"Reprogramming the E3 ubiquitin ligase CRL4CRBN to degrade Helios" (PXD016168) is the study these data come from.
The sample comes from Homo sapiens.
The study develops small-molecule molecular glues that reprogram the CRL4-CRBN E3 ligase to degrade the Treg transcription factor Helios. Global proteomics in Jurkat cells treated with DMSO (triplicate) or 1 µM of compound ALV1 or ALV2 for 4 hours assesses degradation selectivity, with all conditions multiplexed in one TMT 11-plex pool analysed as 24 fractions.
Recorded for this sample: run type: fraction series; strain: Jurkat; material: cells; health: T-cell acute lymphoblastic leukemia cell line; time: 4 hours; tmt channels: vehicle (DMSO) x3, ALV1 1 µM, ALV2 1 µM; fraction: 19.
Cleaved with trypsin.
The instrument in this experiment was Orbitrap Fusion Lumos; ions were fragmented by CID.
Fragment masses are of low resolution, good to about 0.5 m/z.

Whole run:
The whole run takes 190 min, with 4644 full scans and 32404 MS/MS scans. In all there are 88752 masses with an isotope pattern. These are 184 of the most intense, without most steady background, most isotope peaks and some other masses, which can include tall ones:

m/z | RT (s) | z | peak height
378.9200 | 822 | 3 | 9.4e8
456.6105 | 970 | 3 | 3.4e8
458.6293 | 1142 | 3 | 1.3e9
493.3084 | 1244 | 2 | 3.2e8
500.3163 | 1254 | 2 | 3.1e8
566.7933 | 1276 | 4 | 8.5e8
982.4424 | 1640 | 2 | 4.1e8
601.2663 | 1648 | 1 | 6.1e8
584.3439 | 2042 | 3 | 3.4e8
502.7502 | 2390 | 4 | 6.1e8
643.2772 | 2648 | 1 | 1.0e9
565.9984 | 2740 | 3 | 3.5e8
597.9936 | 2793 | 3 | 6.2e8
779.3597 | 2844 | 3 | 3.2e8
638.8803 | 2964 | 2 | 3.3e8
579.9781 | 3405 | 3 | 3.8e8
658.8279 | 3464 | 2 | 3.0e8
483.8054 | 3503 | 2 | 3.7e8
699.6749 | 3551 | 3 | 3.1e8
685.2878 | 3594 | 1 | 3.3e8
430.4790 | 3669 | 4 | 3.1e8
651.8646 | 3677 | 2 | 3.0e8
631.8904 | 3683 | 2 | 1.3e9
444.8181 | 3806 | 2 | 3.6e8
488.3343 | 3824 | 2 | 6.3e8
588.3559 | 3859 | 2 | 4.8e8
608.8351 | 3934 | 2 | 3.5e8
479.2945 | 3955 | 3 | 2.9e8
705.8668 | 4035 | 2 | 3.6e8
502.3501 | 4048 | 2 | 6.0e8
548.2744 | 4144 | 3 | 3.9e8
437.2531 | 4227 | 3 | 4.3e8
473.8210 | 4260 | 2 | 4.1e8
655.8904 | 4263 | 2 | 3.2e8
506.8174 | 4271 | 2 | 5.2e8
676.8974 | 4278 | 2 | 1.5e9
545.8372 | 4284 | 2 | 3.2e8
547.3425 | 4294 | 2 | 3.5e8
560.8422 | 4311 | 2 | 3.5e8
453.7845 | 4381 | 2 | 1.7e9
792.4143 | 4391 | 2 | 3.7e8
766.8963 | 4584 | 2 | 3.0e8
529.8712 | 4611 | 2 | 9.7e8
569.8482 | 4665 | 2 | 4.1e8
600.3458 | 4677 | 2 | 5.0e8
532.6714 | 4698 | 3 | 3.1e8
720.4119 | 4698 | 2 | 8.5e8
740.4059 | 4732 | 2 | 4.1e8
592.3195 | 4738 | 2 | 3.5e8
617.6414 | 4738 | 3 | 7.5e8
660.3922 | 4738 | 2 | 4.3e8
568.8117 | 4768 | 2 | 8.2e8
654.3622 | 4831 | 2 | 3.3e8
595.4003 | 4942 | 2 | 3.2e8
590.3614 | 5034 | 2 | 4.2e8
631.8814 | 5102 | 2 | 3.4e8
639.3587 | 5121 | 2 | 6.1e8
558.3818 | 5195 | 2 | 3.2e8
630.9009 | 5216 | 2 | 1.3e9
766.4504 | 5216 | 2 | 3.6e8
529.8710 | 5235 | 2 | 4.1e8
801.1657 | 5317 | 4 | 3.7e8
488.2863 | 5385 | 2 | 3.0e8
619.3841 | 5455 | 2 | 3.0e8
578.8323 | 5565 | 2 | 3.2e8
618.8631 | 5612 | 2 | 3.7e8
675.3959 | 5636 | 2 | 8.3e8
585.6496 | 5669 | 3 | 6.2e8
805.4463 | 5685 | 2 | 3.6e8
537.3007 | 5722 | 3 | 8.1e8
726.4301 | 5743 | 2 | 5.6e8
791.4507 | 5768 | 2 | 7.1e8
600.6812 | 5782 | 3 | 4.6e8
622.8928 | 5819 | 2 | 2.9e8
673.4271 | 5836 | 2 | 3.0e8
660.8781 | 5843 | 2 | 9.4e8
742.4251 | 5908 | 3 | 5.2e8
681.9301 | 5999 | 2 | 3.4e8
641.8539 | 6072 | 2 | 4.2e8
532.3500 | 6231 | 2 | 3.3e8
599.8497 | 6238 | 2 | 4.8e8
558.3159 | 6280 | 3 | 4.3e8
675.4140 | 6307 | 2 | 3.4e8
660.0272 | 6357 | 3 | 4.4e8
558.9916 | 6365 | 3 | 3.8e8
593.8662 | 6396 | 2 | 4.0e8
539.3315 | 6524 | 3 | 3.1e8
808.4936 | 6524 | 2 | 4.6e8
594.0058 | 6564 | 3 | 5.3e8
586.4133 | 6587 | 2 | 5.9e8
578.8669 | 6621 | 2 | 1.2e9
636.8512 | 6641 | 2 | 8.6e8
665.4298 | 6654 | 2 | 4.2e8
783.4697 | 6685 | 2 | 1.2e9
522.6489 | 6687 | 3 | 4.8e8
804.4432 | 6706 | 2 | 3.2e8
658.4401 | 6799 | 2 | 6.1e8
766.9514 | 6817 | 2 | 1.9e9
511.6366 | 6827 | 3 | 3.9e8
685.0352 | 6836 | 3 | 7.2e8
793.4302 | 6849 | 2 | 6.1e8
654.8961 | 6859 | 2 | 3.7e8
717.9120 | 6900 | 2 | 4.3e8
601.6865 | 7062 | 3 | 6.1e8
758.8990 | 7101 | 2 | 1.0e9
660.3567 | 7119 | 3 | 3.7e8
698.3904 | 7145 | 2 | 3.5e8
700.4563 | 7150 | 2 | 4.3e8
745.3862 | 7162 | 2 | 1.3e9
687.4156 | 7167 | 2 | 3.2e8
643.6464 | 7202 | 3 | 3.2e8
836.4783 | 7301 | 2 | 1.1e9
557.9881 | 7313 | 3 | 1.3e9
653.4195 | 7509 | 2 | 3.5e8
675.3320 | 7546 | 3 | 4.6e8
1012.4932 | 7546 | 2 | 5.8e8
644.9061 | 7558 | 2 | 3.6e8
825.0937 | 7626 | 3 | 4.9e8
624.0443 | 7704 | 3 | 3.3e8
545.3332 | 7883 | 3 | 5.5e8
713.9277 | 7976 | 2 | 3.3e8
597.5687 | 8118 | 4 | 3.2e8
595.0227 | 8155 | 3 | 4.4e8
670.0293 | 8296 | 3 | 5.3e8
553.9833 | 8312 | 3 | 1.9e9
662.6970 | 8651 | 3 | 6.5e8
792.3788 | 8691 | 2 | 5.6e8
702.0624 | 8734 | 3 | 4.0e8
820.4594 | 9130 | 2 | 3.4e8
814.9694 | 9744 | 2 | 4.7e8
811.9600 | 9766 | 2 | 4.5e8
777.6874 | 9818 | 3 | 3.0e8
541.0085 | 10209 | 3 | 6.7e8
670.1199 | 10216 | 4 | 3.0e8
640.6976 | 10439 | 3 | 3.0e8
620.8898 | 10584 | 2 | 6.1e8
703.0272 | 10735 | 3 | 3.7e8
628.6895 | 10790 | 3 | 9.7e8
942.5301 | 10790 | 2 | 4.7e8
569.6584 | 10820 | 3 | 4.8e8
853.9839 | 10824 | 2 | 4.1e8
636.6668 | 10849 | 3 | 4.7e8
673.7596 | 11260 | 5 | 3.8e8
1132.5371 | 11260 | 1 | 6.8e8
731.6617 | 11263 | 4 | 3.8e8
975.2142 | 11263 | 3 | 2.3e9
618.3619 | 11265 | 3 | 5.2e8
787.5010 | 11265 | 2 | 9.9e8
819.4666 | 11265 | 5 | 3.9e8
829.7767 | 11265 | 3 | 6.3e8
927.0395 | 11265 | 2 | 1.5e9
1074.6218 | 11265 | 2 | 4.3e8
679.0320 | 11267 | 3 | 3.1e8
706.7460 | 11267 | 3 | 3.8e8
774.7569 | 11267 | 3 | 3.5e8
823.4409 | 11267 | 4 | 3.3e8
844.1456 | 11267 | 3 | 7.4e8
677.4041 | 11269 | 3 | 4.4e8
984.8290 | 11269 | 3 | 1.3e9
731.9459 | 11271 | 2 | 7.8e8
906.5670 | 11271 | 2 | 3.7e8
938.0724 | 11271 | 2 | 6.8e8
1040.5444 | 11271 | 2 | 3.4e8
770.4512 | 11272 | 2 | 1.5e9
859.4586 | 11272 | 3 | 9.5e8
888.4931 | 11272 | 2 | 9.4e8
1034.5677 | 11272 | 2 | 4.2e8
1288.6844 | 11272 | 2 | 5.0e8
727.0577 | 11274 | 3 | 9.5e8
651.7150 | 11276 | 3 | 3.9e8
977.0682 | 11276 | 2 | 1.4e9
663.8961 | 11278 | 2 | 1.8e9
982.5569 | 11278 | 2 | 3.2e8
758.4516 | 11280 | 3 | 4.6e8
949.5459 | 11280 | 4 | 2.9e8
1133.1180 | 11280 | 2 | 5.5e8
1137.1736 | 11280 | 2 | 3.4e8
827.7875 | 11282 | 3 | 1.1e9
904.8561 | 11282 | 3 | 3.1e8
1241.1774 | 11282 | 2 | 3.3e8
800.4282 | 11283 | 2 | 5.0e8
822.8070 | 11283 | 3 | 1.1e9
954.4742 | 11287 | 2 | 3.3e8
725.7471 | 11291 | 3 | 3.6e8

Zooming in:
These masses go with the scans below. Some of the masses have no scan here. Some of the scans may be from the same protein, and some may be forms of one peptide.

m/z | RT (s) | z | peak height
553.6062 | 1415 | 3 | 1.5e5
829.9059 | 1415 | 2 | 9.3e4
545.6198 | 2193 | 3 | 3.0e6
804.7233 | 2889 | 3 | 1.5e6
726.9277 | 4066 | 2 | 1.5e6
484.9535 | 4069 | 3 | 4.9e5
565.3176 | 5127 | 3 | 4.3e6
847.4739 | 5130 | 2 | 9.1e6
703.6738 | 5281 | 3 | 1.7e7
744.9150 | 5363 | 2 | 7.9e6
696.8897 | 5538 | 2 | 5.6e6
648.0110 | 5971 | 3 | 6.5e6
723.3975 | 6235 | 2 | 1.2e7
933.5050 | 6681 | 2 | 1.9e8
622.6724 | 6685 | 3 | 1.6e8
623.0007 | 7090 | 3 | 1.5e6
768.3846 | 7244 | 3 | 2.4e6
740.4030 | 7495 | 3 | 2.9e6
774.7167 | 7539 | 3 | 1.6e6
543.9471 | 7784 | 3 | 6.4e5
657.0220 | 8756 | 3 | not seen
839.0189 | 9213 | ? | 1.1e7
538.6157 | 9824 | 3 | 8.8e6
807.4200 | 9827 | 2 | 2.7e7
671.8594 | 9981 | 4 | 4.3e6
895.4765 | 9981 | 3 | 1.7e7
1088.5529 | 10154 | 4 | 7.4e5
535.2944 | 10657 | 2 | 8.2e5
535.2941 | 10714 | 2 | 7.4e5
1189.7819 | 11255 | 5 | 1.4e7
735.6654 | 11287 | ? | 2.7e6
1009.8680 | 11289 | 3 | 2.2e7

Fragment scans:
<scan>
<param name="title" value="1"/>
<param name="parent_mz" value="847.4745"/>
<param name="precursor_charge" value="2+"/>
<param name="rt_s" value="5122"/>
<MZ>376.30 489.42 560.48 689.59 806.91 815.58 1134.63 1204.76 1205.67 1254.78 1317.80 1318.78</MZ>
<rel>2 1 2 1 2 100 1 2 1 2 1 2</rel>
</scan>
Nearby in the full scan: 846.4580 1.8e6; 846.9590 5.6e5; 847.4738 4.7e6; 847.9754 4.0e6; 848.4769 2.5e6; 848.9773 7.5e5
Annotated peaks: 376.30 (y(1)), 489.42 (y(2)), 560.48 (y(3)), 689.59 (y(4)), 1134.63 (b(7)), 1204.76 (y(8)), 1205.67 (b(8)), 1317.80 (y(9)), 1318.78 (b(9))
Shortlist:
1) [TMT6plex]-M[Oxidation]IC[Carbamidomethyl]QQVEAIK[TMT6plex] (confidence 90%)
Protein: E3 SUMO-protein ligase RanBP2 (RANBP2, P49792) (or a close relative)

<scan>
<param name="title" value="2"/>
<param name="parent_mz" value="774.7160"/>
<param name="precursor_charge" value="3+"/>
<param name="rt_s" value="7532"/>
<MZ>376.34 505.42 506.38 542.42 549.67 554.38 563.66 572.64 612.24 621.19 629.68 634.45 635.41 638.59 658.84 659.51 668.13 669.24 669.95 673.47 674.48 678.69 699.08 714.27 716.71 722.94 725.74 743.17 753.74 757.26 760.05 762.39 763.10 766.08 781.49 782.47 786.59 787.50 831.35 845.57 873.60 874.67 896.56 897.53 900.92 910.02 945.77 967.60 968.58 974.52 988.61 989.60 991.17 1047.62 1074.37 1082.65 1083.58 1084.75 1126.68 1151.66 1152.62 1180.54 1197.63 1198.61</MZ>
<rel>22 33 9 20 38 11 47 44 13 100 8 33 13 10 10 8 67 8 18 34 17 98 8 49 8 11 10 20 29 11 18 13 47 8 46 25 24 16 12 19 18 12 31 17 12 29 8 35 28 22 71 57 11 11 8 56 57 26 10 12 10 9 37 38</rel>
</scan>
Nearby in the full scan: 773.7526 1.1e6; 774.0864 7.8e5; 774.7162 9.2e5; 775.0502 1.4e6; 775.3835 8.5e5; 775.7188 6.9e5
Annotated peaks: 376.34 (y(1)), 505.42 (y(2)), 506.38 (y(2) 13C), 542.42 (b(3)), 554.38 (b(8)-H2O++), 563.66 (b(8)++), 621.19 (b(9)++), 634.45 (y(3)), 635.41 (y(3) 13C), 668.13 (y(9)++), 673.47 (b(4)), 674.48 (b(4) 13C), 678.69 (b(10)++), 714.27 (b(11)++), 725.74 (y(10)++), 760.05 (y(11)-H2O++), 762.39 (b(12)-H2O++), 781.49 (y(4)), 782.47 (y(4) 13C), 786.59 (b(5)), 787.50 (b(5) 13C), 873.60 (b(6)), 874.67 (b(6) 13C), 896.56 (y(5)), 897.53 (y(5) 13C), 967.60 (y(6)), 988.61 (b(7)), 989.60 (b(7) 13C), 1082.65 (y(7)), 1197.63 (y(8))
Shortlist:
1) [TMT6plex]-LAQMISDHN[Deamidated]DADFEEK[TMT6plex] (confidence 98%)
Protein: Ubiquitin-associated protein 2-like (UBAP2L, Q14157)

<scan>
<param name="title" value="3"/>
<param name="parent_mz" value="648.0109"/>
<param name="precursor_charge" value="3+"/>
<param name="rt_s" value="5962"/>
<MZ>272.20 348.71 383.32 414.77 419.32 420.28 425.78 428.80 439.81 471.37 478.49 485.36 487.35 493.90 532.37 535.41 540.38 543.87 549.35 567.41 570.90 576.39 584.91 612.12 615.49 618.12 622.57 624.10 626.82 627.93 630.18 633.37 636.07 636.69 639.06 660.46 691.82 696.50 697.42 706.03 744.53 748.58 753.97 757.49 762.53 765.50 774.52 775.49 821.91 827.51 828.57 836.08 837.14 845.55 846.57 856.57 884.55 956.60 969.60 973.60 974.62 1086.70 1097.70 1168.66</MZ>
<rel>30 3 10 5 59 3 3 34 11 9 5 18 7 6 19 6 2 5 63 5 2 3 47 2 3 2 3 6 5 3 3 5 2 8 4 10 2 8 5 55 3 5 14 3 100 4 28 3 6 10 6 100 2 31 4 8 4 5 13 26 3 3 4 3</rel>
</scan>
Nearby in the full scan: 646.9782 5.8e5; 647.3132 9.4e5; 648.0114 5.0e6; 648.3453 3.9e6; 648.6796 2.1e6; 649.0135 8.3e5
Annotated peaks: 272.20 (y(2)), 419.32 (y(3)), 420.28 (y(3) 13C), 428.80 (b(5)++), 485.36 (b(6)++), 487.35 (y(8)++), 532.37 (y(4)), 543.87 (y(9)++), 549.35 (b(7)++), 567.41 (b(3)), 584.91 (b(8)++), 624.10 (y(10)++), 660.46 (y(5)), 696.50 (b(4)), 706.03 (b(10)++), 757.49 (y(6)-NH3), 762.53 (b(11)++), 774.52 (y(6)), 775.49 (y(6) 13C), 836.08 (b(12)++), 845.55 (y(7)), 846.57 (y(7) 13C), 856.57 (b(5)), 884.55 (b(13)++), 956.60 (y(8)-NH3), 969.60 (b(6)), 973.60 (y(8)), 974.62 (y(8) 13C), 1086.70 (y(9)), 1097.70 (b(7)), 1168.66 (b(8))
Shortlist:
1) [TMT6plex]-HSLEC[Carbamidomethyl]IQANQIFPR (confidence 99%)
Protein: Phosphatidylinositol-3,5-bisphosphate 3-phosphatase MTMR3 (MTMR3, Q13615)

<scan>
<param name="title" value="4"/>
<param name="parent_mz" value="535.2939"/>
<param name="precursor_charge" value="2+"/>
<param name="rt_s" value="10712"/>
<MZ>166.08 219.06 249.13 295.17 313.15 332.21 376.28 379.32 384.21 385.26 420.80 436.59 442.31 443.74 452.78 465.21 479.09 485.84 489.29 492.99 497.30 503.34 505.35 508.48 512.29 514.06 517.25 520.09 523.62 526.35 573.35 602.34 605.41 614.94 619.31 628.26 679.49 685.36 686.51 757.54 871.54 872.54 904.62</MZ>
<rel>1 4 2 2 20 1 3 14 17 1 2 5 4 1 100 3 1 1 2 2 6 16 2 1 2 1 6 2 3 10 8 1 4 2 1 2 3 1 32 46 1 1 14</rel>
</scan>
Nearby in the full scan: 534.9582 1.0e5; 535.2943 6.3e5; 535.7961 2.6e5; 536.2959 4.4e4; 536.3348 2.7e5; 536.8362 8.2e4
Annotated peaks: 313.15 (y(2)), 384.21 (y(3)), 385.26 (y(3) 13C), 442.31 (b(2)-H2O), 497.30 (y(4)), 526.35 (precursor-H2O++), 573.35 (b(3)), 686.51 (b(4)), 757.54 (b(5)), 904.62 (b(6))
Shortlist:
1) [TMT6plex]-ETLLAM[Oxidation]F (confidence 98%)
Protein: Threonine--tRNA ligase 1, cytoplasmic (TARS1, P26639)

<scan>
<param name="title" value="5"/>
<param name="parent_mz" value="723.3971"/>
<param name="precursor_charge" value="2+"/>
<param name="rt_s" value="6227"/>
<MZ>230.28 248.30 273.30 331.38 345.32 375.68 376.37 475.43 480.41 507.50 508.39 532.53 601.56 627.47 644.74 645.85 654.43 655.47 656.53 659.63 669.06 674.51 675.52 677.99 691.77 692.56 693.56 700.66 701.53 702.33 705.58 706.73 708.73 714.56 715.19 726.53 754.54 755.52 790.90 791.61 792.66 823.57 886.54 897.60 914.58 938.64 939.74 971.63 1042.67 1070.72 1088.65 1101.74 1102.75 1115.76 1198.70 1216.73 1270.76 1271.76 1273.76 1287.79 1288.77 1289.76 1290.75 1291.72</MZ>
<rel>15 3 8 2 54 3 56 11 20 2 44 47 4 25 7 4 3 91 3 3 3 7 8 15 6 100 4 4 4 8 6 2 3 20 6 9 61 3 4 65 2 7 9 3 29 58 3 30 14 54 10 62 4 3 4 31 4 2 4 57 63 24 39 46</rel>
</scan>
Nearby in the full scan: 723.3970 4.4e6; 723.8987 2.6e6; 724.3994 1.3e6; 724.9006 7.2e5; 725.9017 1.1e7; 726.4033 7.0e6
Annotated peaks: 345.32 (b(1)), 376.37 (y(1)), 475.43 (y(2)), 480.41 (a(2)), 508.39 (b(2)), 532.53 (y(3)), 627.47 (a(3)), 655.47 (b(3)), 656.53 (b(3) 13C), 674.51 (y(4)-H2O), 675.52 (y(4)-NH3), 692.56 (y(4)), 693.56 (y(4) 13C), 714.56 (precursor-H2O++), 726.53 (a(4)), 754.54 (b(4)), 755.52 (b(4) 13C), 791.61 (y(5)), 792.66 (y(5) 13C), 886.54 (a(5)), 914.58 (b(5)), 938.64 (y(6)), 939.74 (y(6) 13C), 971.63 (b(6)), 1042.67 (a(7)), 1070.72 (b(7)), 1101.74 (y(7)), 1102.75 (y(7) 13C)
Shortlist:
1) [TMT6plex]-DYFVC[Carbamidomethyl]GVK[TMT6plex] (confidence 99%)
Protein: UV radiation resistance-associated gene protein (UVRAG, Q9P2Y5)

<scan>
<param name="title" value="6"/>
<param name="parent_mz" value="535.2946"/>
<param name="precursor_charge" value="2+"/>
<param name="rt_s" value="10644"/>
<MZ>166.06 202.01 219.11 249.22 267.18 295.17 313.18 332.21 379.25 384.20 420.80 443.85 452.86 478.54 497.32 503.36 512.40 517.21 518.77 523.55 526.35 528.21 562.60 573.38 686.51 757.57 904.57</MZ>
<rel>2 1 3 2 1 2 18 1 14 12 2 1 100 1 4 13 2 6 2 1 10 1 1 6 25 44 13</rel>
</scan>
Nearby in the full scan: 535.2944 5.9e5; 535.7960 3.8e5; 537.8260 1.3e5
Same precursor as scan 4. The peaks in common include that scan's b(3), b(4), b(5), b(6), y(2), y(3) and y(4).
Annotated peaks: 313.18 (y(2)), 384.20 (y(3)), 497.32 (y(4)), 526.35 (precursor-H2O++), 573.38 (b(3)), 686.51 (b(4)), 757.57 (b(5)), 904.57 (b(6))
Shortlist:
1) [TMT6plex]-ETLLAM[Oxidation]F (confidence 99%)
Protein: Threonine--tRNA ligase 1, cytoplasmic (TARS1, P26639)

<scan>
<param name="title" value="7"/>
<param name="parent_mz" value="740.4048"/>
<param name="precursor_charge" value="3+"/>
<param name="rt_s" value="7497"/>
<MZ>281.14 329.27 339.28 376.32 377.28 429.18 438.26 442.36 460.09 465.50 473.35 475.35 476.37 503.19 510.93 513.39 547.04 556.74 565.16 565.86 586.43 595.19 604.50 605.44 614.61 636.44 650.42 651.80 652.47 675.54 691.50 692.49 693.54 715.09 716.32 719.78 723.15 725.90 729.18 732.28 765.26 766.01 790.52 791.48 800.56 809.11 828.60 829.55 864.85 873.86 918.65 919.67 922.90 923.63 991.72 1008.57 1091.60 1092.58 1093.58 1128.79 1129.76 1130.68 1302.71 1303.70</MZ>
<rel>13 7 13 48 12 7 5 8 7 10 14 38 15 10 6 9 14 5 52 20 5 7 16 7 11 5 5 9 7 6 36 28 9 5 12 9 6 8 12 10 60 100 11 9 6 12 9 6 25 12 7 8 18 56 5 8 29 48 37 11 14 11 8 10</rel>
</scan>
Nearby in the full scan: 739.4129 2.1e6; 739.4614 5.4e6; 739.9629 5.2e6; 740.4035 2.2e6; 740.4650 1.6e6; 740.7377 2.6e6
Annotated peaks: 329.27 (b(1)), 376.32 (y(1)), 377.28 (y(1) 13C), 442.36 (b(2)), 460.09 (y(6)++), 475.35 (y(2)), 476.37 (y(2) 13C), 510.93 (b(8)++), 565.16 (y(8)++), 604.50 (y(3)), 605.44 (y(3) 13C), 651.80 (b(11)++), 691.50 (y(4)), 765.26 (b(13)++), 790.52 (y(5)), 918.65 (y(6)), 922.90 (b(16)++), 1091.60 (b(9)), 1128.79 (y(8))
Shortlist:
1) [TMT6plex]-VIGC[Carbamidomethyl]SGC[Carbamidomethyl]GAPIQVSEVK[TMT6plex] (confidence 95%)
Protein: Leucine-rich repeat-containing protein 28 (LRRC28, Q86X40)

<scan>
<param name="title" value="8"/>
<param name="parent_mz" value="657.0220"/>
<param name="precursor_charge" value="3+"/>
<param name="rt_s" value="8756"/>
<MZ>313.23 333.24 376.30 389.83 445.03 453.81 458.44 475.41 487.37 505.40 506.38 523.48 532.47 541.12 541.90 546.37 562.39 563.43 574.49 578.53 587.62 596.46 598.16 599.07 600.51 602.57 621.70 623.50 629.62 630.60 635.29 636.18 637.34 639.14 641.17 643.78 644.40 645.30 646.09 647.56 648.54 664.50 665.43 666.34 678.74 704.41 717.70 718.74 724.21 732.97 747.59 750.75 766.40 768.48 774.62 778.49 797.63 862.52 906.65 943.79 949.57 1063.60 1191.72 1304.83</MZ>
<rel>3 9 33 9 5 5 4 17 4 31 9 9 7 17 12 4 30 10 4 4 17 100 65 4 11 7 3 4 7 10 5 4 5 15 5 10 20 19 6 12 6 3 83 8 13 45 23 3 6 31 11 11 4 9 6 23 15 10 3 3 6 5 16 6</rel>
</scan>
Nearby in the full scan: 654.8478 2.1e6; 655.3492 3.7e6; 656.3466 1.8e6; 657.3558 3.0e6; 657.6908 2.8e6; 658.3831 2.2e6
Annotated peaks: 333.24 (y(3)++), 376.30 (y(1)), 389.83 (y(4)++), 453.81 (y(5)++), 475.41 (b(7)++), 505.40 (y(2)), 506.38 (y(2) 13C), 523.48 (b(8)-H2O++), 532.47 (b(8)++), 587.62 (b(9)-H2O++), 596.46 (b(9)++), 600.51 (b(4)), 665.43 (y(3)), 666.34 (y(3) 13C), 732.97 (b(11)++), 747.59 (b(5)), 778.49 (y(4)), 797.63 (b(12)++), 862.52 (b(6)), 906.65 (y(5)), 949.57 (b(7)), 1063.60 (b(8)), 1191.72 (b(9)), 1304.83 (b(10))
Shortlist:
1) [TMT6plex]-VASLFDSNQIC[Carbamidomethyl]EK[TMT6plex] (confidence 99%)
Protein: EPM2A-interacting protein 1 (EPM2AIP1, Q7L775)

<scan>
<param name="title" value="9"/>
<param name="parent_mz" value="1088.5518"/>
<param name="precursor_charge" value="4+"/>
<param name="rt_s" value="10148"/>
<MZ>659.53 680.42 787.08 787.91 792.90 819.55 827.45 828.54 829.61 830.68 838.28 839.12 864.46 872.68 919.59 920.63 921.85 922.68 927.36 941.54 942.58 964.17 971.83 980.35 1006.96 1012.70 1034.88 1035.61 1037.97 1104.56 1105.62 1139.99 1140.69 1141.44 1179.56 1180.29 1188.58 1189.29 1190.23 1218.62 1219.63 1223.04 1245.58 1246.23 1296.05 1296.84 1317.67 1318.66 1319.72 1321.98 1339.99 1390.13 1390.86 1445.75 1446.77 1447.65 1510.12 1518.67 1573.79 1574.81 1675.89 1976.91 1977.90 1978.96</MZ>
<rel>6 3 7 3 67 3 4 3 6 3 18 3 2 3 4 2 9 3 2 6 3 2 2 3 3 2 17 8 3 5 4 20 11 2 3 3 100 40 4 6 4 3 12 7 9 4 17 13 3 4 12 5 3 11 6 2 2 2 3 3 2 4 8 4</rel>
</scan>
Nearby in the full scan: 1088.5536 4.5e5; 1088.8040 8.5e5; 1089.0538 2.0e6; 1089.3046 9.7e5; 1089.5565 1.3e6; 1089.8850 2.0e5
Annotated peaks: 680.42 (b(4)), 792.90 (y(20)+++), 827.45 (b(5)), 828.54 (b(5) 13C), 838.28 (b(12)++), 919.59 (y(9)), 920.63 (y(9) 13C), 921.85 (y(15)++), 941.54 (b(6)), 942.58 (b(6) 13C), 1034.88 (y(17)++), 1104.56 (b(7)), 1105.62 (b(7) 13C), 1139.99 (y(19)++), 1188.58 (y(20)++), 1218.62 (b(8)), 1219.63 (b(8) 13C), 1245.58 (y(21)++), 1296.05 (y(22)++), 1317.67 (b(9)), 1318.66 (b(9) 13C), 1445.75 (b(10)), 1446.77 (b(10) 13C), 1573.79 (b(11)), 1574.81 (b(11) 13C), 1976.91 (b(15))
Shortlist:
1) [TMT6plex]-GDDYFNYNVQQTSTNPPLPEPGYFTK[TMT6plex]PPIAAHASR (confidence 99%)
Protein: E3 SUMO-protein ligase RanBP2 (RANBP2, P49792)

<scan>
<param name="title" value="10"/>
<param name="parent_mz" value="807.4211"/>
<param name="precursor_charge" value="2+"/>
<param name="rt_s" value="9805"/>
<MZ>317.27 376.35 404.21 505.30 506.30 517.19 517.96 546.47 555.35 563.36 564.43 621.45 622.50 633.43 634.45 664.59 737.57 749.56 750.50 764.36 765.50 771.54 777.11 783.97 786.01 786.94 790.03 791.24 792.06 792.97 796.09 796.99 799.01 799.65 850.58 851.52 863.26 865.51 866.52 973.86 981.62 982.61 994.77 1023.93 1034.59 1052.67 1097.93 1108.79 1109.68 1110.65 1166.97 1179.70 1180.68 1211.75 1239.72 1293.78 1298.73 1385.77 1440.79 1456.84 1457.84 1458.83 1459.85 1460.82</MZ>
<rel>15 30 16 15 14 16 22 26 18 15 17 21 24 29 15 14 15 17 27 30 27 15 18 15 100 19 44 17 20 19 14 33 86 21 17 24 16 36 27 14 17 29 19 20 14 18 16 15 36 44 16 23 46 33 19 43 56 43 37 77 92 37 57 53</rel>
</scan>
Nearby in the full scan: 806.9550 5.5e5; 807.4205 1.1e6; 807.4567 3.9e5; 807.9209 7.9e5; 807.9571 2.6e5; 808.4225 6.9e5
Annotated peaks: 317.27 (b(1)), 376.35 (a(2)), 404.21 (b(2)), 505.30 (b(3)), 546.47 (y(9)-H2O++ or y(5)-NH3), 555.35 (y(9)++), 563.36 (y(5)), 633.43 (b(4)), 634.45 (b(4) 13C), 749.56 (y(6)), 764.36 (b(5)), 850.58 (y(7)), 865.51 (b(6)), 981.62 (y(8)), 1034.59 (b(7)-NH3), 1108.79 (b(8)), 1109.68 (y(9)), 1179.70 (b(9))
Shortlist:
1) [TMT6plex]-SSTQMTWGALFR (confidence 99%)
Protein: Exportin-5 (XPO5, Q9HAV4)

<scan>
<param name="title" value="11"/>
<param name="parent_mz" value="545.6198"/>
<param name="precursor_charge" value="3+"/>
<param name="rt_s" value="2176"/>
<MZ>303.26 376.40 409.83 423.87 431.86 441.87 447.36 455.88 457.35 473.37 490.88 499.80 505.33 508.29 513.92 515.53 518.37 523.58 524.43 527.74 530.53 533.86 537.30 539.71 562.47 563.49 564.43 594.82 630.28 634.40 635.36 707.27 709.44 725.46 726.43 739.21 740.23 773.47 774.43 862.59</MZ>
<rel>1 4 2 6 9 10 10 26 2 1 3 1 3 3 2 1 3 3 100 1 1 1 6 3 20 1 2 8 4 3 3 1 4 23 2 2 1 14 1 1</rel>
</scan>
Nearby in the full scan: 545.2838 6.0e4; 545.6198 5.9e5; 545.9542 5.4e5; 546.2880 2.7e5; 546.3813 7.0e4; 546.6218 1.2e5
Annotated peaks: 376.40 (y(1)), 431.86 (y(5)++), 447.36 (y(2)), 455.88 (b(6)++), 508.29 (b(2)), 537.30 (b(7)++), 539.71 (precursor-H2O+++), 562.47 (y(3)), 563.49 (y(3) 13C), 594.82 (b(8)++), 630.28 (b(9)++), 725.46 (y(4)), 726.43 (y(4) 13C), 773.47 (b(5)), 774.43 (b(5) 13C)
Shortlist:
1) [TMT6plex]-MM[Oxidation]PPAHYDAK[TMT6plex] (confidence 65%)
2) [TMT6plex]-M[Oxidation]MPPAHYDAK[TMT6plex] (confidence 30%)
Too few site-determining ions to place the modification firmly.
Protein: Annexin A6 (ANXA6, P08133)

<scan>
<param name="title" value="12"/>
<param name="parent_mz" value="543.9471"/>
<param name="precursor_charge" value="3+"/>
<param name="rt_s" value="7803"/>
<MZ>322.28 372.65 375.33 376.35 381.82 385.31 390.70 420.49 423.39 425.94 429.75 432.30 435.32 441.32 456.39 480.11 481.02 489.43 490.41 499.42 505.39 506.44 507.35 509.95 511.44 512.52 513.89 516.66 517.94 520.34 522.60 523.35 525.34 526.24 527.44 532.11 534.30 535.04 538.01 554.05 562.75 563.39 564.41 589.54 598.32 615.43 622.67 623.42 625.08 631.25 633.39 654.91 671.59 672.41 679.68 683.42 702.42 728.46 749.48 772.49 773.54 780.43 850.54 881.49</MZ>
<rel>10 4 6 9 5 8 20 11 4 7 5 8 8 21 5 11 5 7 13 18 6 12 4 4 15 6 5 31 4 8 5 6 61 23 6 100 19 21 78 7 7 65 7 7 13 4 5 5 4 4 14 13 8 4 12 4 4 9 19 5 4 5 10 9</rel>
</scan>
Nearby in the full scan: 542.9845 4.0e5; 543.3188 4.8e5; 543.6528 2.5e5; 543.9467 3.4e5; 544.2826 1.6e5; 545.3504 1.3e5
Relative to scan 10, the neutral mass is about 15.99 Da heavier. The peaks in common include that scan's b(3), b(4), y(5), y(6) and y(7). Moved by the same mass: that scan's b(5) to 780.43, b(6) to 881.49.
Annotated peaks: 322.28 (y(2)), 375.33 (y(6)++), 376.35 (a(2)), 425.94 (y(7)++), 435.32 (y(3)), 441.32 (b(6)++), 490.41 (y(8)-H2O++), 499.42 (y(8)++), 505.39 (b(3)), 506.44 (y(4)), 507.35 (y(4) 13C), 525.34 (b(7)-H2O++), 534.30 (b(7)++), 538.01 (precursor-H2O+++), 563.39 (y(5)), 564.41 (y(5) 13C), 598.32 (b(9)++), 615.43 (b(4)-H2O), 633.39 (b(4)), 654.91 (b(10)++), 728.46 (b(11)++), 749.48 (y(6)), 780.43 (b(5)), 850.54 (y(7)), 881.49 (b(6))
Shortlist:
1) [TMT6plex]-SSTQM[Oxidation]TWGALFR (confidence 99%)
Protein: Exportin-5 (XPO5, Q9HAV4)

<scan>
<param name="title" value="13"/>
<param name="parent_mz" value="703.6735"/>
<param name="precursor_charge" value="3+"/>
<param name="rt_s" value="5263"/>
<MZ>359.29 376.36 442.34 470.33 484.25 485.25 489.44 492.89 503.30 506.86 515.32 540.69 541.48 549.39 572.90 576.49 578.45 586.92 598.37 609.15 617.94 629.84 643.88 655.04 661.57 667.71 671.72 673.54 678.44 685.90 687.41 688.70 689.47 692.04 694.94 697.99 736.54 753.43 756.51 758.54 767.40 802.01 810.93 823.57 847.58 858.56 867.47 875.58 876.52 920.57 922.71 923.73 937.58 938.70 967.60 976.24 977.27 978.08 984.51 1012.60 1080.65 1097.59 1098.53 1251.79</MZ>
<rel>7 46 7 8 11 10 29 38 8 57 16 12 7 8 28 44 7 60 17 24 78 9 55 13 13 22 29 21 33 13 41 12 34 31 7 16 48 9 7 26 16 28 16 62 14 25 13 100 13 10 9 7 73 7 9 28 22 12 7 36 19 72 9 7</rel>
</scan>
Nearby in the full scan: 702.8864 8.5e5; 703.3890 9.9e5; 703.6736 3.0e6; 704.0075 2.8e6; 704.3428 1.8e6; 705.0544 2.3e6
Annotated peaks: 359.29 (b(1)), 376.36 (y(1)), 489.44 (y(2)), 503.30 (b(3)), 506.86 (b(6)++), 549.39 (y(7)++), 576.49 (y(3)), 586.92 (b(7)++), 617.94 (y(8)++), 643.88 (b(8)++), 678.44 (b(9)-H2O++), 687.41 (b(9)++), 689.47 (b(4)), 697.99 (precursor-H2O+++), 736.54 (y(4)), 758.54 (b(10)-H2O++), 767.40 (b(10)++), 802.01 (b(11)-H2O++), 810.93 (b(11)++), 823.57 (y(5)), 847.58 (y(11)++), 875.58 (b(5)), 876.52 (b(5) 13C), 920.57 (y(6)-NH3), 937.58 (y(6)), 938.70 (y(6) 13C), 1012.60 (b(6)), 1097.59 (y(7)), 1098.53 (y(7) 13C)
Shortlist:
1) [TMT6plex]-EGSWWHC[Carbamidomethyl]NSC[Carbamidomethyl]SLK[TMT6plex] (confidence 99%)
Protein: E3 SUMO-protein ligase RanBP2 (RANBP2, P49792)

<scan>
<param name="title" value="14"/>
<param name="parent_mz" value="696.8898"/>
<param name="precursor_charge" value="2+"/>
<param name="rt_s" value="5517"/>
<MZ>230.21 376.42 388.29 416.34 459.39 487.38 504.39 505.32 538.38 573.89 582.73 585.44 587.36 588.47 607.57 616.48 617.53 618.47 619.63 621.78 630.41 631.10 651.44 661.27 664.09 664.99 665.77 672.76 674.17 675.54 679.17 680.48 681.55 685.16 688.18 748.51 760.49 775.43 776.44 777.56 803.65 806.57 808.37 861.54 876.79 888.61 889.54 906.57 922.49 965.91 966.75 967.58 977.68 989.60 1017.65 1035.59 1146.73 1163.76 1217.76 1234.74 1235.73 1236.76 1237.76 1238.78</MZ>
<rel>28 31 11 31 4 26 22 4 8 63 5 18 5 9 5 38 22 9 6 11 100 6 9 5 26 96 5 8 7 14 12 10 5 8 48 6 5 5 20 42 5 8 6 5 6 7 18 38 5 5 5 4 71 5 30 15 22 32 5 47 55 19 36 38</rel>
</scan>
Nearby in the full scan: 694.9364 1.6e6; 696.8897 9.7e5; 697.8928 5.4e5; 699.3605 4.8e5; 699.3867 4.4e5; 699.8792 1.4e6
Annotated peaks: 376.42 (y(1)), 388.29 (a(1)), 416.34 (b(1)), 459.39 (a(2)), 487.38 (b(2)), 504.39 (y(2)), 505.32 (y(2) 13C), 588.47 (a(3)), 616.48 (b(3)), 617.53 (y(3)), 618.47 (y(3) 13C), 688.18 (precursor-H2O++), 748.51 (a(4)), 760.49 (y(4)-NH3), 776.44 (b(4)), 777.56 (y(4)), 861.54 (a(5)), 888.61 (y(5)-H2O), 889.54 (b(5)), 906.57 (y(5)), 977.68 (y(6)), 989.60 (a(6)), 1017.65 (b(6))
Shortlist:
1) [TMT6plex]-WAEC[Carbamidomethyl]LQK[TMT6plex] (confidence 99%)
Protein: E3 SUMO-protein ligase RanBP2 (RANBP2, P49792)

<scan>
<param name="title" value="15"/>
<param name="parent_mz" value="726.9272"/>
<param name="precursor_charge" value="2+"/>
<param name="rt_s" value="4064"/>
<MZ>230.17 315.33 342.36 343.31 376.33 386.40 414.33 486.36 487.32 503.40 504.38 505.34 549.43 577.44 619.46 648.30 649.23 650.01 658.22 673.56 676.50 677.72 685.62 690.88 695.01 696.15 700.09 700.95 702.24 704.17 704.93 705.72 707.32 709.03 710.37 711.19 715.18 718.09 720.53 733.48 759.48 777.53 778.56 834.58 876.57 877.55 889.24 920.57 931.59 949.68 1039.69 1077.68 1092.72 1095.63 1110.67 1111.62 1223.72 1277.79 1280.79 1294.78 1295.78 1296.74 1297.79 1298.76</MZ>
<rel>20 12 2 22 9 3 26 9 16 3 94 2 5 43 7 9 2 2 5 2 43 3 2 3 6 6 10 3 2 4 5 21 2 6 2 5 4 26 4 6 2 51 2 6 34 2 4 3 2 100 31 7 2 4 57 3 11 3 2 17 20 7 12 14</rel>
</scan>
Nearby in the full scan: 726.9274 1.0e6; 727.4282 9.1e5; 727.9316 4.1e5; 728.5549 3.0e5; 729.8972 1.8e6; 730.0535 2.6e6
Annotated peaks: 315.33 (a(1)), 343.31 (b(1)), 376.33 (y(1)), 386.40 (a(2)), 414.33 (b(2)), 486.36 (y(2)-H2O), 487.32 (y(2)-NH3), 504.38 (y(2)), 505.34 (y(2) 13C), 549.43 (a(3)), 577.44 (b(3)), 619.46 (y(3)), 676.50 (b(4)), 718.09 (precursor-H2O++), 720.53 (y(4)), 733.48 (b(5)), 759.48 (y(5)-H2O), 777.53 (y(5)), 778.56 (y(5) 13C), 834.58 (b(6)), 876.57 (y(6)), 877.55 (y(6) 13C), 931.59 (b(7)-H2O), 949.68 (b(7)), 1039.69 (y(7)), 1077.68 (b(8)), 1092.72 (y(8)-H2O), 1110.67 (y(8)), 1111.62 (y(8) 13C)
Shortlist:
1) [TMT6plex]-IAYVGTDQK[TMT6plex] (confidence 99%)
Protein: Exportin-5 (XPO5, Q9HAV4)

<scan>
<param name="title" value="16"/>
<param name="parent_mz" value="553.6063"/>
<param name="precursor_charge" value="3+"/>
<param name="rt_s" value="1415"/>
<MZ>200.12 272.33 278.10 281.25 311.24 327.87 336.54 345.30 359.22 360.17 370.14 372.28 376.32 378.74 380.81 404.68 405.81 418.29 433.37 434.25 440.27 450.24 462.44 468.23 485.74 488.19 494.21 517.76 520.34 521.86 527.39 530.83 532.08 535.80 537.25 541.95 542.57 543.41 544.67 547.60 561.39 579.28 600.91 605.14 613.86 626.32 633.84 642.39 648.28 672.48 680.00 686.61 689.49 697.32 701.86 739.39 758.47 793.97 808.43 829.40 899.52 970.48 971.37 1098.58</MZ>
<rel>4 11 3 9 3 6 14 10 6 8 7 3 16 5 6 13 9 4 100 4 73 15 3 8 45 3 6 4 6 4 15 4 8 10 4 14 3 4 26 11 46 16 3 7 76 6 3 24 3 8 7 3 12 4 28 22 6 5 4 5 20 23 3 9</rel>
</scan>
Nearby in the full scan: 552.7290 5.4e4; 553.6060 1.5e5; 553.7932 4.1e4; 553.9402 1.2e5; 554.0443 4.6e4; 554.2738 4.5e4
Annotated peaks: 281.25 (y(3)++), 345.30 (b(1)), 376.32 (y(1)), 380.81 (y(5)++), 433.37 (y(2)), 434.25 (y(2) 13C), 450.24 (b(5)++), 485.74 (b(6)++), 543.41 (y(3)-H2O), 561.39 (y(3)), 579.28 (b(3)), 613.86 (b(8)++), 642.39 (b(9)++), 672.48 (y(4)-NH3), 689.49 (y(4)), 739.39 (b(4)), 899.52 (b(5)), 970.48 (b(6)), 971.37 (b(6) 13C), 1098.58 (b(7))
Shortlist:
1) [TMT6plex]-DAYC[Carbamidomethyl]C[Carbamidomethyl]AQQGK[TMT6plex] (confidence 99%)
Protein: DNA polymerase epsilon subunit 4 (POLE4, Q9NR33)

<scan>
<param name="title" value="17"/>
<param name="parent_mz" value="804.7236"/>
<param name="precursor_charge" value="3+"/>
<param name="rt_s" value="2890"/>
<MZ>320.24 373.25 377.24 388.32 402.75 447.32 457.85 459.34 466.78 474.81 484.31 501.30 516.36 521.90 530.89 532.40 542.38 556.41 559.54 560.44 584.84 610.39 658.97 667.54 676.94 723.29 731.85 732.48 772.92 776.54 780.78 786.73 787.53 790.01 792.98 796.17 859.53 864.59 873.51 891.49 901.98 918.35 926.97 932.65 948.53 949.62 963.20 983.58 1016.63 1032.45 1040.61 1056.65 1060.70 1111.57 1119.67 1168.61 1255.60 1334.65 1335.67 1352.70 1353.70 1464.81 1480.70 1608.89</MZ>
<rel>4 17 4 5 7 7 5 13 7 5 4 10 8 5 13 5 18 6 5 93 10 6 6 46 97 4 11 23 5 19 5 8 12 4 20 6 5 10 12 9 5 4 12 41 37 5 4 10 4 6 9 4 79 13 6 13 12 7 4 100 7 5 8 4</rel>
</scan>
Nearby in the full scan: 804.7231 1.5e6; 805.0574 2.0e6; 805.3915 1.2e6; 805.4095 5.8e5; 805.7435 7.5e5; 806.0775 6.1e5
Annotated peaks: 388.32 (b(2)), 447.32 (y(4)), 459.34 (b(3)), 474.81 (y(9)++), 530.89 (b(8)++), 532.40 (a(4)), 542.38 (b(4)-H2O), 556.41 (y(10)++), 560.44 (b(4)), 584.84 (y(11)++), 610.39 (y(5)), 667.54 (y(6)), 676.94 (y(13)++), 731.85 (y(14)-H2O++), 776.54 (a(6)), 787.53 (y(7)-NH3 or b(6)-NH3), 864.59 (b(15)-H2O++), 873.51 (b(15)++ or y(8)-H2O), 891.49 (y(8)), 901.98 (b(16)++), 926.97 (y(17)++), 932.65 (b(7)), 948.53 (y(9)), 949.62 (y(9) 13C), 983.58 (b(17)++), 1040.61 (b(18)++), 1056.65 (y(20)++), 1060.70 (b(8)), 1111.57 (y(10)), 1119.67 (b(20)++), 1168.61 (y(11)), 1255.60 (y(12)), 1334.65 (y(13)-H2O), 1352.70 (y(13)), 1353.70 (y(13) 13C), 1464.81 (b(12)), 1480.70 (y(14))
Shortlist:
1) [TMT6plex]-ASATPFQQPSGYGSHGYNTGR (confidence 99%)
Protein: a variant or close relative of Ubiquitin-associated protein 2-like (UBAP2L, Q14157)

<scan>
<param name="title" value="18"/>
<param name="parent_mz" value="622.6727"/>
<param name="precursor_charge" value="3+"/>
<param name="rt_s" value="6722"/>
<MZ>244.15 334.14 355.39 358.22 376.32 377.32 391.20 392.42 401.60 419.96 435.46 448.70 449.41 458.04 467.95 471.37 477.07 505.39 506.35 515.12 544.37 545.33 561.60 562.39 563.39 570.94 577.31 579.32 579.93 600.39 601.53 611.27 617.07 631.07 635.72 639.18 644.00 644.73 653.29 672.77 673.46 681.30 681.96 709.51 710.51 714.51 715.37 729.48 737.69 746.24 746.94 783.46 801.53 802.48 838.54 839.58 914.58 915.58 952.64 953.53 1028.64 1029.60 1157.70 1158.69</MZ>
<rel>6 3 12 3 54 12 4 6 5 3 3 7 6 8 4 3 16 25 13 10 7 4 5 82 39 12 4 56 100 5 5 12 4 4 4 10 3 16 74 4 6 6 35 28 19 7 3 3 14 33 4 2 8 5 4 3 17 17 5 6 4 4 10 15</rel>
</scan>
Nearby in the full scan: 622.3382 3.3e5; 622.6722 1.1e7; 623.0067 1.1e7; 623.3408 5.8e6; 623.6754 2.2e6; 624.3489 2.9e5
Annotated peaks: 355.39 (y(4)++), 358.22 (b(1)), 376.32 (y(1)), 377.32 (y(1) 13C), 471.37 (b(2)), 477.07 (y(6)++), 505.39 (y(2)), 515.12 (b(7)++), 544.37 (y(3)-H2O), 562.39 (y(3)), 563.39 (y(3) 13C), 579.32 (b(8)++), 600.39 (b(3)), 653.29 (b(9)++), 709.51 (y(4)), 714.51 (b(4)), 715.37 (b(4) 13C), 746.24 (b(11)++), 783.46 (b(5)-H2O), 801.53 (b(5)), 802.48 (b(5) 13C), 838.54 (y(5)), 914.58 (b(6)), 952.64 (y(6)), 1028.64 (b(7)), 1157.70 (b(8))
Shortlist:
1) [TMT6plex]-QLENSLNEFGEK[TMT6plex] (confidence 99%)
Protein: Threonine--tRNA ligase 1, cytoplasmic (TARS1, P26639)

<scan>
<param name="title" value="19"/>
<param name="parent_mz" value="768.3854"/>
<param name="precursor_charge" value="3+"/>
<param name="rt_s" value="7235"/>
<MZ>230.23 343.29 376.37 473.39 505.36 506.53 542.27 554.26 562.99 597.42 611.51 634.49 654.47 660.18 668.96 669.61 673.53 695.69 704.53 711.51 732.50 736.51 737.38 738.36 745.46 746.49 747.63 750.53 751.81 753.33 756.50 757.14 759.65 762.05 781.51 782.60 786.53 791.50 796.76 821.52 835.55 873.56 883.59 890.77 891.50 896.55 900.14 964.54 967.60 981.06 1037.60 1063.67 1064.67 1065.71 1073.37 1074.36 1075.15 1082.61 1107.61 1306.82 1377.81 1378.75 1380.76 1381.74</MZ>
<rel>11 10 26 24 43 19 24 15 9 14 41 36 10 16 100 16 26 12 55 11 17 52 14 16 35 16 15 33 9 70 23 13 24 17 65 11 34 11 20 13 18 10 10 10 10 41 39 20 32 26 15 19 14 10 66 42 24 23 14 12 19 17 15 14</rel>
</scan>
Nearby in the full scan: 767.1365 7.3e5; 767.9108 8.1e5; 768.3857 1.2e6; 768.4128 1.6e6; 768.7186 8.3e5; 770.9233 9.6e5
Compared with scan 2, the neutral mass is about 18.99 Da lighter. Shared peaks include that scan's b(6), y(1), y(2), y(3), y(4), y(5), y(6) and y(7). Moved by the same mass, divided by the ion's charge: scan 2's b(8)++ to 554.26, b(9)++ to 611.51, b(10)++ to 668.96, b(11)++ to 704.53.
Annotated peaks: 343.29 (b(1)), 376.37 (y(1)), 505.36 (y(2)), 506.53 (y(2) 13C), 554.26 (b(8)++), 611.51 (b(9)++), 634.49 (y(3)), 654.47 (y(15)+++), 668.96 (b(10)++), 673.53 (b(4)), 704.53 (b(11)++), 750.53 (y(11)-H2O++), 759.65 (y(11)++), 762.05 (b(12)++), 781.51 (y(4)), 782.60 (y(4) 13C), 786.53 (b(5)), 835.55 (b(13)++), 873.56 (b(6)), 896.55 (y(5)), 900.14 (b(14)++), 964.54 (b(15)++), 967.60 (y(6)), 981.06 (y(15)++), 1082.61 (y(7)), 1107.61 (b(8))
Shortlist:
1) [TMT6plex]-LAQMISD[Dehydrated]HNDADFEEK[TMT6plex] (confidence 75%)
2) [TMT6plex]-LAQMIS[Dehydrated]DHNDADFEEK[TMT6plex] (confidence 10%)
Too few site-determining ions to place the modification firmly.
Protein: Ubiquitin-associated protein 2-like (UBAP2L, Q14157)

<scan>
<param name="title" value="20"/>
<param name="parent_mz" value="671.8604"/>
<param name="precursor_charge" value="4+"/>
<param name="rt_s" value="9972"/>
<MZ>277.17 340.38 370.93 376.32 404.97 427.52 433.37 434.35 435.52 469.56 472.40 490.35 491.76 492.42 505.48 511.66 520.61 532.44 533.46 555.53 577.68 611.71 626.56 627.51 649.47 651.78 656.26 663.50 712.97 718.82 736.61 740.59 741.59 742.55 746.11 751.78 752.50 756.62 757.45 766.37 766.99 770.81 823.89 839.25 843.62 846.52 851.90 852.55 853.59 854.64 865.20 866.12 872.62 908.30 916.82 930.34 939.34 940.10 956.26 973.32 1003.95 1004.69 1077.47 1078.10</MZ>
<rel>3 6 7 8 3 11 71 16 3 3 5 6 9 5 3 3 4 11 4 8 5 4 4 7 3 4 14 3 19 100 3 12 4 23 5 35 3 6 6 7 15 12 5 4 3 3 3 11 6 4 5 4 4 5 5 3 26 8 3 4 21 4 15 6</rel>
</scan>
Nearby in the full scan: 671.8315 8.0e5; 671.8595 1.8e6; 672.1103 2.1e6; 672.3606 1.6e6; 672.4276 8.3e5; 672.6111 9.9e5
Annotated peaks: 376.32 (y(1)), 427.52 (b(6)++), 433.37 (y(2)), 434.35 (y(2) 13C), 532.44 (y(3)), 533.46 (y(3) 13C), 627.51 (b(4)), 740.59 (b(5)), 741.59 (b(5) 13C), 751.78 (y(18)-H2O+++ or b(18)+++), 939.34 (b(15)++), 1003.95 (b(16)++), 1077.47 (b(17)++)
Shortlist:
1) [TMT6plex]-AINVLLEGNPDTHSWEM[Oxidation]VGK[TMT6plex] (confidence 99%)
Protein: Ubiquitin-associated protein 2-like (UBAP2L, Q14157)

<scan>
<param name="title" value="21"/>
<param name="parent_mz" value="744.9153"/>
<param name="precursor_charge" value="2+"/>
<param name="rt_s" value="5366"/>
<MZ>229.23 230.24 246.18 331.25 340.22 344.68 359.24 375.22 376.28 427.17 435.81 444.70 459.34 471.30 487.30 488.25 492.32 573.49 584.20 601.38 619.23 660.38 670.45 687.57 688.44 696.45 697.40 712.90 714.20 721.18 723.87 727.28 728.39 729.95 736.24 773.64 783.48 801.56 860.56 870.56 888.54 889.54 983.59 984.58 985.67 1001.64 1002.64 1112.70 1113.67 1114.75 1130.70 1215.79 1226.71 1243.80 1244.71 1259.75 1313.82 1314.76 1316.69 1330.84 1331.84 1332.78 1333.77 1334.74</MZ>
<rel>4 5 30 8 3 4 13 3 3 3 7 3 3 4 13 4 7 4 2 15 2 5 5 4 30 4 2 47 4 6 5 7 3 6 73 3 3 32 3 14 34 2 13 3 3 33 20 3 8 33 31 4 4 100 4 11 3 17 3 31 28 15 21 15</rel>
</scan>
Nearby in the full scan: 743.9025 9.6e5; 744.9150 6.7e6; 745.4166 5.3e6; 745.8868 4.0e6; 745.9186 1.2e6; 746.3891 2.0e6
Annotated peaks: 229.23 (y(2)-NH3), 246.18 (y(2)), 331.25 (a(1)), 359.24 (b(1)), 375.22 (y(3)), 459.34 (a(2)), 471.30 (y(4)-NH3), 487.30 (b(2)), 573.49 (a(3)), 601.38 (b(3) or y(5)), 660.38 (a(4)), 688.44 (b(4) or y(6)), 736.24 (precursor-H2O++), 801.56 (y(7)), 860.56 (a(6)), 870.56 (b(6)-H2O or y(8)-H2O), 888.54 (y(8)), 889.54 (y(8) 13C), 983.59 (b(7)-H2O), 1001.64 (b(7)), 1002.64 (y(9)), 1112.70 (y(10)-H2O), 1113.67 (y(10)-NH3), 1114.75 (b(8)), 1130.70 (y(10)), 1215.79 (a(9)), 1226.71 (b(9)-NH3), 1243.80 (b(9)), 1244.71 (b(9) 13C), 1314.76 (b(10))
Shortlist:
1) [TMT6plex]-EQNSLSLLEAR (confidence 99%)
Protein: Arginine/serine-rich protein PNISR (PNISR, Q8TF01)

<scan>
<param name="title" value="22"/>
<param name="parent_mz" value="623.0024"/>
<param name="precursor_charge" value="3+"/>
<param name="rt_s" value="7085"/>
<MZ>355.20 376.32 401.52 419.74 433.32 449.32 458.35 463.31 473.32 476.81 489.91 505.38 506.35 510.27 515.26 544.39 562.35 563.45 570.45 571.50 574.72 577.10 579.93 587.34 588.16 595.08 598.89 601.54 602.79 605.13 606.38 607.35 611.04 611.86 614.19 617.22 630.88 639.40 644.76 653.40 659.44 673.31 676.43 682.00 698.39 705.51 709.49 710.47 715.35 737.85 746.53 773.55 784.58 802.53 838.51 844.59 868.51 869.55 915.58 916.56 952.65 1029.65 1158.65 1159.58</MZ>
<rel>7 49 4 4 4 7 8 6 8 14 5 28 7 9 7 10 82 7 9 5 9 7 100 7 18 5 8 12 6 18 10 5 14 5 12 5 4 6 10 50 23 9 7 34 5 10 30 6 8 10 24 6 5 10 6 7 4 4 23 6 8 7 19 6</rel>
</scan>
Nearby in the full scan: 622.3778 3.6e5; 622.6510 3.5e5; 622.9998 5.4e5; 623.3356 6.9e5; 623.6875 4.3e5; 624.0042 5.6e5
Compared with scan 18, this peptide measures about 0.99 Da heavier. The peaks in common include that scan's b(11)++, y(1), y(2), y(3), y(4), y(5), y(6) and y(6)++.
Annotated peaks: 376.32 (y(1)), 449.32 (b(6)-H2O++), 458.35 (b(6)++), 476.81 (y(6)++), 505.38 (y(2)), 544.39 (y(3)-H2O), 562.35 (y(3)), 563.45 (y(3) 13C), 577.10 (y(8)++), 579.93 (b(8)++), 601.54 (b(3)), 653.40 (b(9)++), 682.00 (b(10)++), 709.49 (y(4)), 710.47 (y(4) 13C), 715.35 (b(4)), 746.53 (b(11)++), 802.53 (b(5)), 838.51 (y(5)), 915.58 (b(6)), 916.56 (b(6) 13C), 952.65 (y(6)), 1029.65 (b(7)), 1158.65 (b(8)), 1159.58 (b(8) 13C)
Shortlist:
1) [TMT6plex]-Q[Deamidated]LENSLNEFGEK[TMT6plex] (confidence 90%)
2) [TMT6plex]-QLEN[Deamidated]SLNEFGEK[TMT6plex] (confidence 5%)
Too few site-determining ions to place the modification firmly.
Protein: Threonine--tRNA ligase 1, cytoplasmic (TARS1, P26639)

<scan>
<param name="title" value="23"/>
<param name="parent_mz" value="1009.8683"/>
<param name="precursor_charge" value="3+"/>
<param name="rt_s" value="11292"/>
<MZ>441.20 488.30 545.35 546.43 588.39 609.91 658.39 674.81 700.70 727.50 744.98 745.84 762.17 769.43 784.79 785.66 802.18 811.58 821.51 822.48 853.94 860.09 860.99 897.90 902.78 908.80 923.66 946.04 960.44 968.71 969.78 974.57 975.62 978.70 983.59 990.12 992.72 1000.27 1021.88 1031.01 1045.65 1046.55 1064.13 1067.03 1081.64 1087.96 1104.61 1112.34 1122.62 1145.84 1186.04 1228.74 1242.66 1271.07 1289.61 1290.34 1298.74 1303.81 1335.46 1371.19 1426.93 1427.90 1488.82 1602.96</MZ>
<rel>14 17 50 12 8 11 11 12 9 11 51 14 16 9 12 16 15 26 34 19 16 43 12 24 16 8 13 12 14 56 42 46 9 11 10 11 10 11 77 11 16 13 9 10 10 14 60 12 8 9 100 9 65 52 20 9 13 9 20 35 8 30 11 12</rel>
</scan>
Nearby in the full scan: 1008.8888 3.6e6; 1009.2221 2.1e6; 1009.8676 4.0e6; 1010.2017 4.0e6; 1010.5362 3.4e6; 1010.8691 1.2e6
Annotated peaks: 488.30 (y(4)), 545.35 (y(5)), 546.43 (y(5) 13C), 658.39 (y(6)), 744.98 (b(11)++), 811.58 (b(5)), 821.51 (y(7)), 822.48 (y(7) 13C), 853.94 (y(15)-H2O++), 923.66 (b(14)++), 968.71 (y(8)), 969.78 (y(8) 13C), 1021.88 (b(16)-H2O++), 1045.65 (b(7)), 1046.55 (b(7) 13C), 1081.64 (y(9)), 1186.04 (b(18)++), 1271.07 (b(20)++), 1303.81 (b(9)), 1335.46 (b(21)++), 1371.19 (b(22)++), 1488.82 (b(11))
Shortlist:
1) [TMT6plex]-QILNLYAEENAIEDTIFYLGEALR (confidence 99%)
Protein: Tumor susceptibility gene 101 protein (TSG101, Q99816)

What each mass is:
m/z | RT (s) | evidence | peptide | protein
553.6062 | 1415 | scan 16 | [TMT6plex]-DAYC[Carbamidomethyl]C[Carbamidomethyl]AQQGK[TMT6plex] | POLE4
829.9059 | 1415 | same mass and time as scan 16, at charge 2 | [TMT6plex]-DAYC[Carbamidomethyl]C[Carbamidomethyl]AQQGK[TMT6plex] | POLE4
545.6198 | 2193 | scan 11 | [TMT6plex]-MM[Oxidation]PPAHYDAK[TMT6plex] (site uncertain) | ANXA6
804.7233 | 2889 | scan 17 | [TMT6plex]-ASATPFQQPSGYGSHGYNTGR | a variant or close relative of UBAP2L
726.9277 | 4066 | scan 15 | [TMT6plex]-IAYVGTDQK[TMT6plex] | XPO5
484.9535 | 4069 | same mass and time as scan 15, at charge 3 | [TMT6plex]-IAYVGTDQK[TMT6plex] | XPO5
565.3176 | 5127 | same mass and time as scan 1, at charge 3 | [TMT6plex]-M[Oxidation]IC[Carbamidomethyl]QQVEAIK[TMT6plex] | RANBP2 (or a close relative)
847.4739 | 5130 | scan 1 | [TMT6plex]-M[Oxidation]IC[Carbamidomethyl]QQVEAIK[TMT6plex] | RANBP2 (or a close relative)
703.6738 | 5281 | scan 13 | [TMT6plex]-EGSWWHC[Carbamidomethyl]NSC[Carbamidomethyl]SLK[TMT6plex] | RANBP2
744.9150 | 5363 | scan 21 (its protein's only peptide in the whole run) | [TMT6plex]-EQNSLSLLEAR | PNISR (rests on one peptide)
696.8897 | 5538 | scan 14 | [TMT6plex]-WAEC[Carbamidomethyl]LQK[TMT6plex] | RANBP2
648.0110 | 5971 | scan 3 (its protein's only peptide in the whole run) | [TMT6plex]-HSLEC[Carbamidomethyl]IQANQIFPR | MTMR3 (rests on one peptide)
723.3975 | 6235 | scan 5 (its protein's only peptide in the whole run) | [TMT6plex]-DYFVC[Carbamidomethyl]GVK[TMT6plex] | UVRAG (rests on one peptide)
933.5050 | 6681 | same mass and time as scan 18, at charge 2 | [TMT6plex]-QLENSLNEFGEK[TMT6plex] | TARS1
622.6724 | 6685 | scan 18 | [TMT6plex]-QLENSLNEFGEK[TMT6plex] | TARS1
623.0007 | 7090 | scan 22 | [TMT6plex]-Q[Deamidated]LENSLNEFGEK[TMT6plex] (site uncertain) | TARS1
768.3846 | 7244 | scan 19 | [TMT6plex]-LAQMISD[Dehydrated]HNDADFEEK[TMT6plex] (site uncertain) | UBAP2L
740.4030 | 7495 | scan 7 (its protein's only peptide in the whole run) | [TMT6plex]-VIGC[Carbamidomethyl]SGC[Carbamidomethyl]GAPIQVSEVK[TMT6plex] | LRRC28 (rests on one peptide)
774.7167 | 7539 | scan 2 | [TMT6plex]-LAQMISDHN[Deamidated]DADFEEK[TMT6plex] | UBAP2L
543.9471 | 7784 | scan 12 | [TMT6plex]-SSTQM[Oxidation]TWGALFR | XPO5
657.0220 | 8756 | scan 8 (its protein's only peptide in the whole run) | [TMT6plex]-VASLFDSNQIC[Carbamidomethyl]EK[TMT6plex] | EPM2AIP1 (rests on one peptide)
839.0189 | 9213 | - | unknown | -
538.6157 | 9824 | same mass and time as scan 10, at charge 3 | [TMT6plex]-SSTQMTWGALFR | XPO5
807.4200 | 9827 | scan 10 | [TMT6plex]-SSTQMTWGALFR | XPO5
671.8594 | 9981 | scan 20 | [TMT6plex]-AINVLLEGNPDTHSWEM[Oxidation]VGK[TMT6plex] | UBAP2L
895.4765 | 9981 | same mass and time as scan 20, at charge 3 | [TMT6plex]-AINVLLEGNPDTHSWEM[Oxidation]VGK[TMT6plex] | UBAP2L
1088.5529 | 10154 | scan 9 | [TMT6plex]-GDDYFNYNVQQTSTNPPLPEPGYFTK[TMT6plex]PPIAAHASR | RANBP2
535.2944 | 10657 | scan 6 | [TMT6plex]-ETLLAM[Oxidation]F | TARS1
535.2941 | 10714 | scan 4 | [TMT6plex]-ETLLAM[Oxidation]F | TARS1
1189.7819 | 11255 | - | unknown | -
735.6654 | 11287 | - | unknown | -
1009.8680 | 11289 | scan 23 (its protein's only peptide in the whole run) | [TMT6plex]-QILNLYAEENAIEDTIFYLGEALR | TSG101 (rests on one peptide)

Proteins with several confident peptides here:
- Scans 1, 9, 13 and 14: 4 peptides of E3 SUMO-protein ligase RanBP2 (RANBP2, P49792). These scans cover residues 578-584, 813-822, 958-992 and 1352-1364 of its 3224 residues. 1 of the peptides could also come from a close relative.
- Scans 2, 17, 19 and 20: 3 peptides of Ubiquitin-associated protein 2-like (UBAP2L, Q14157) or of its close relatives.
- Scans 4, 6, 18 and 22: 2 peptides of Threonine--tRNA ligase 1, cytoplasmic (TARS1, P26639). These scans cover residues 224-230 and 518-529 of its 723 residues.
- Scans 10, 12 and 15: 2 peptides of Exportin-5 (XPO5, Q9HAV4). These scans cover residues 369-380 and 696-704 of its 1204 residues.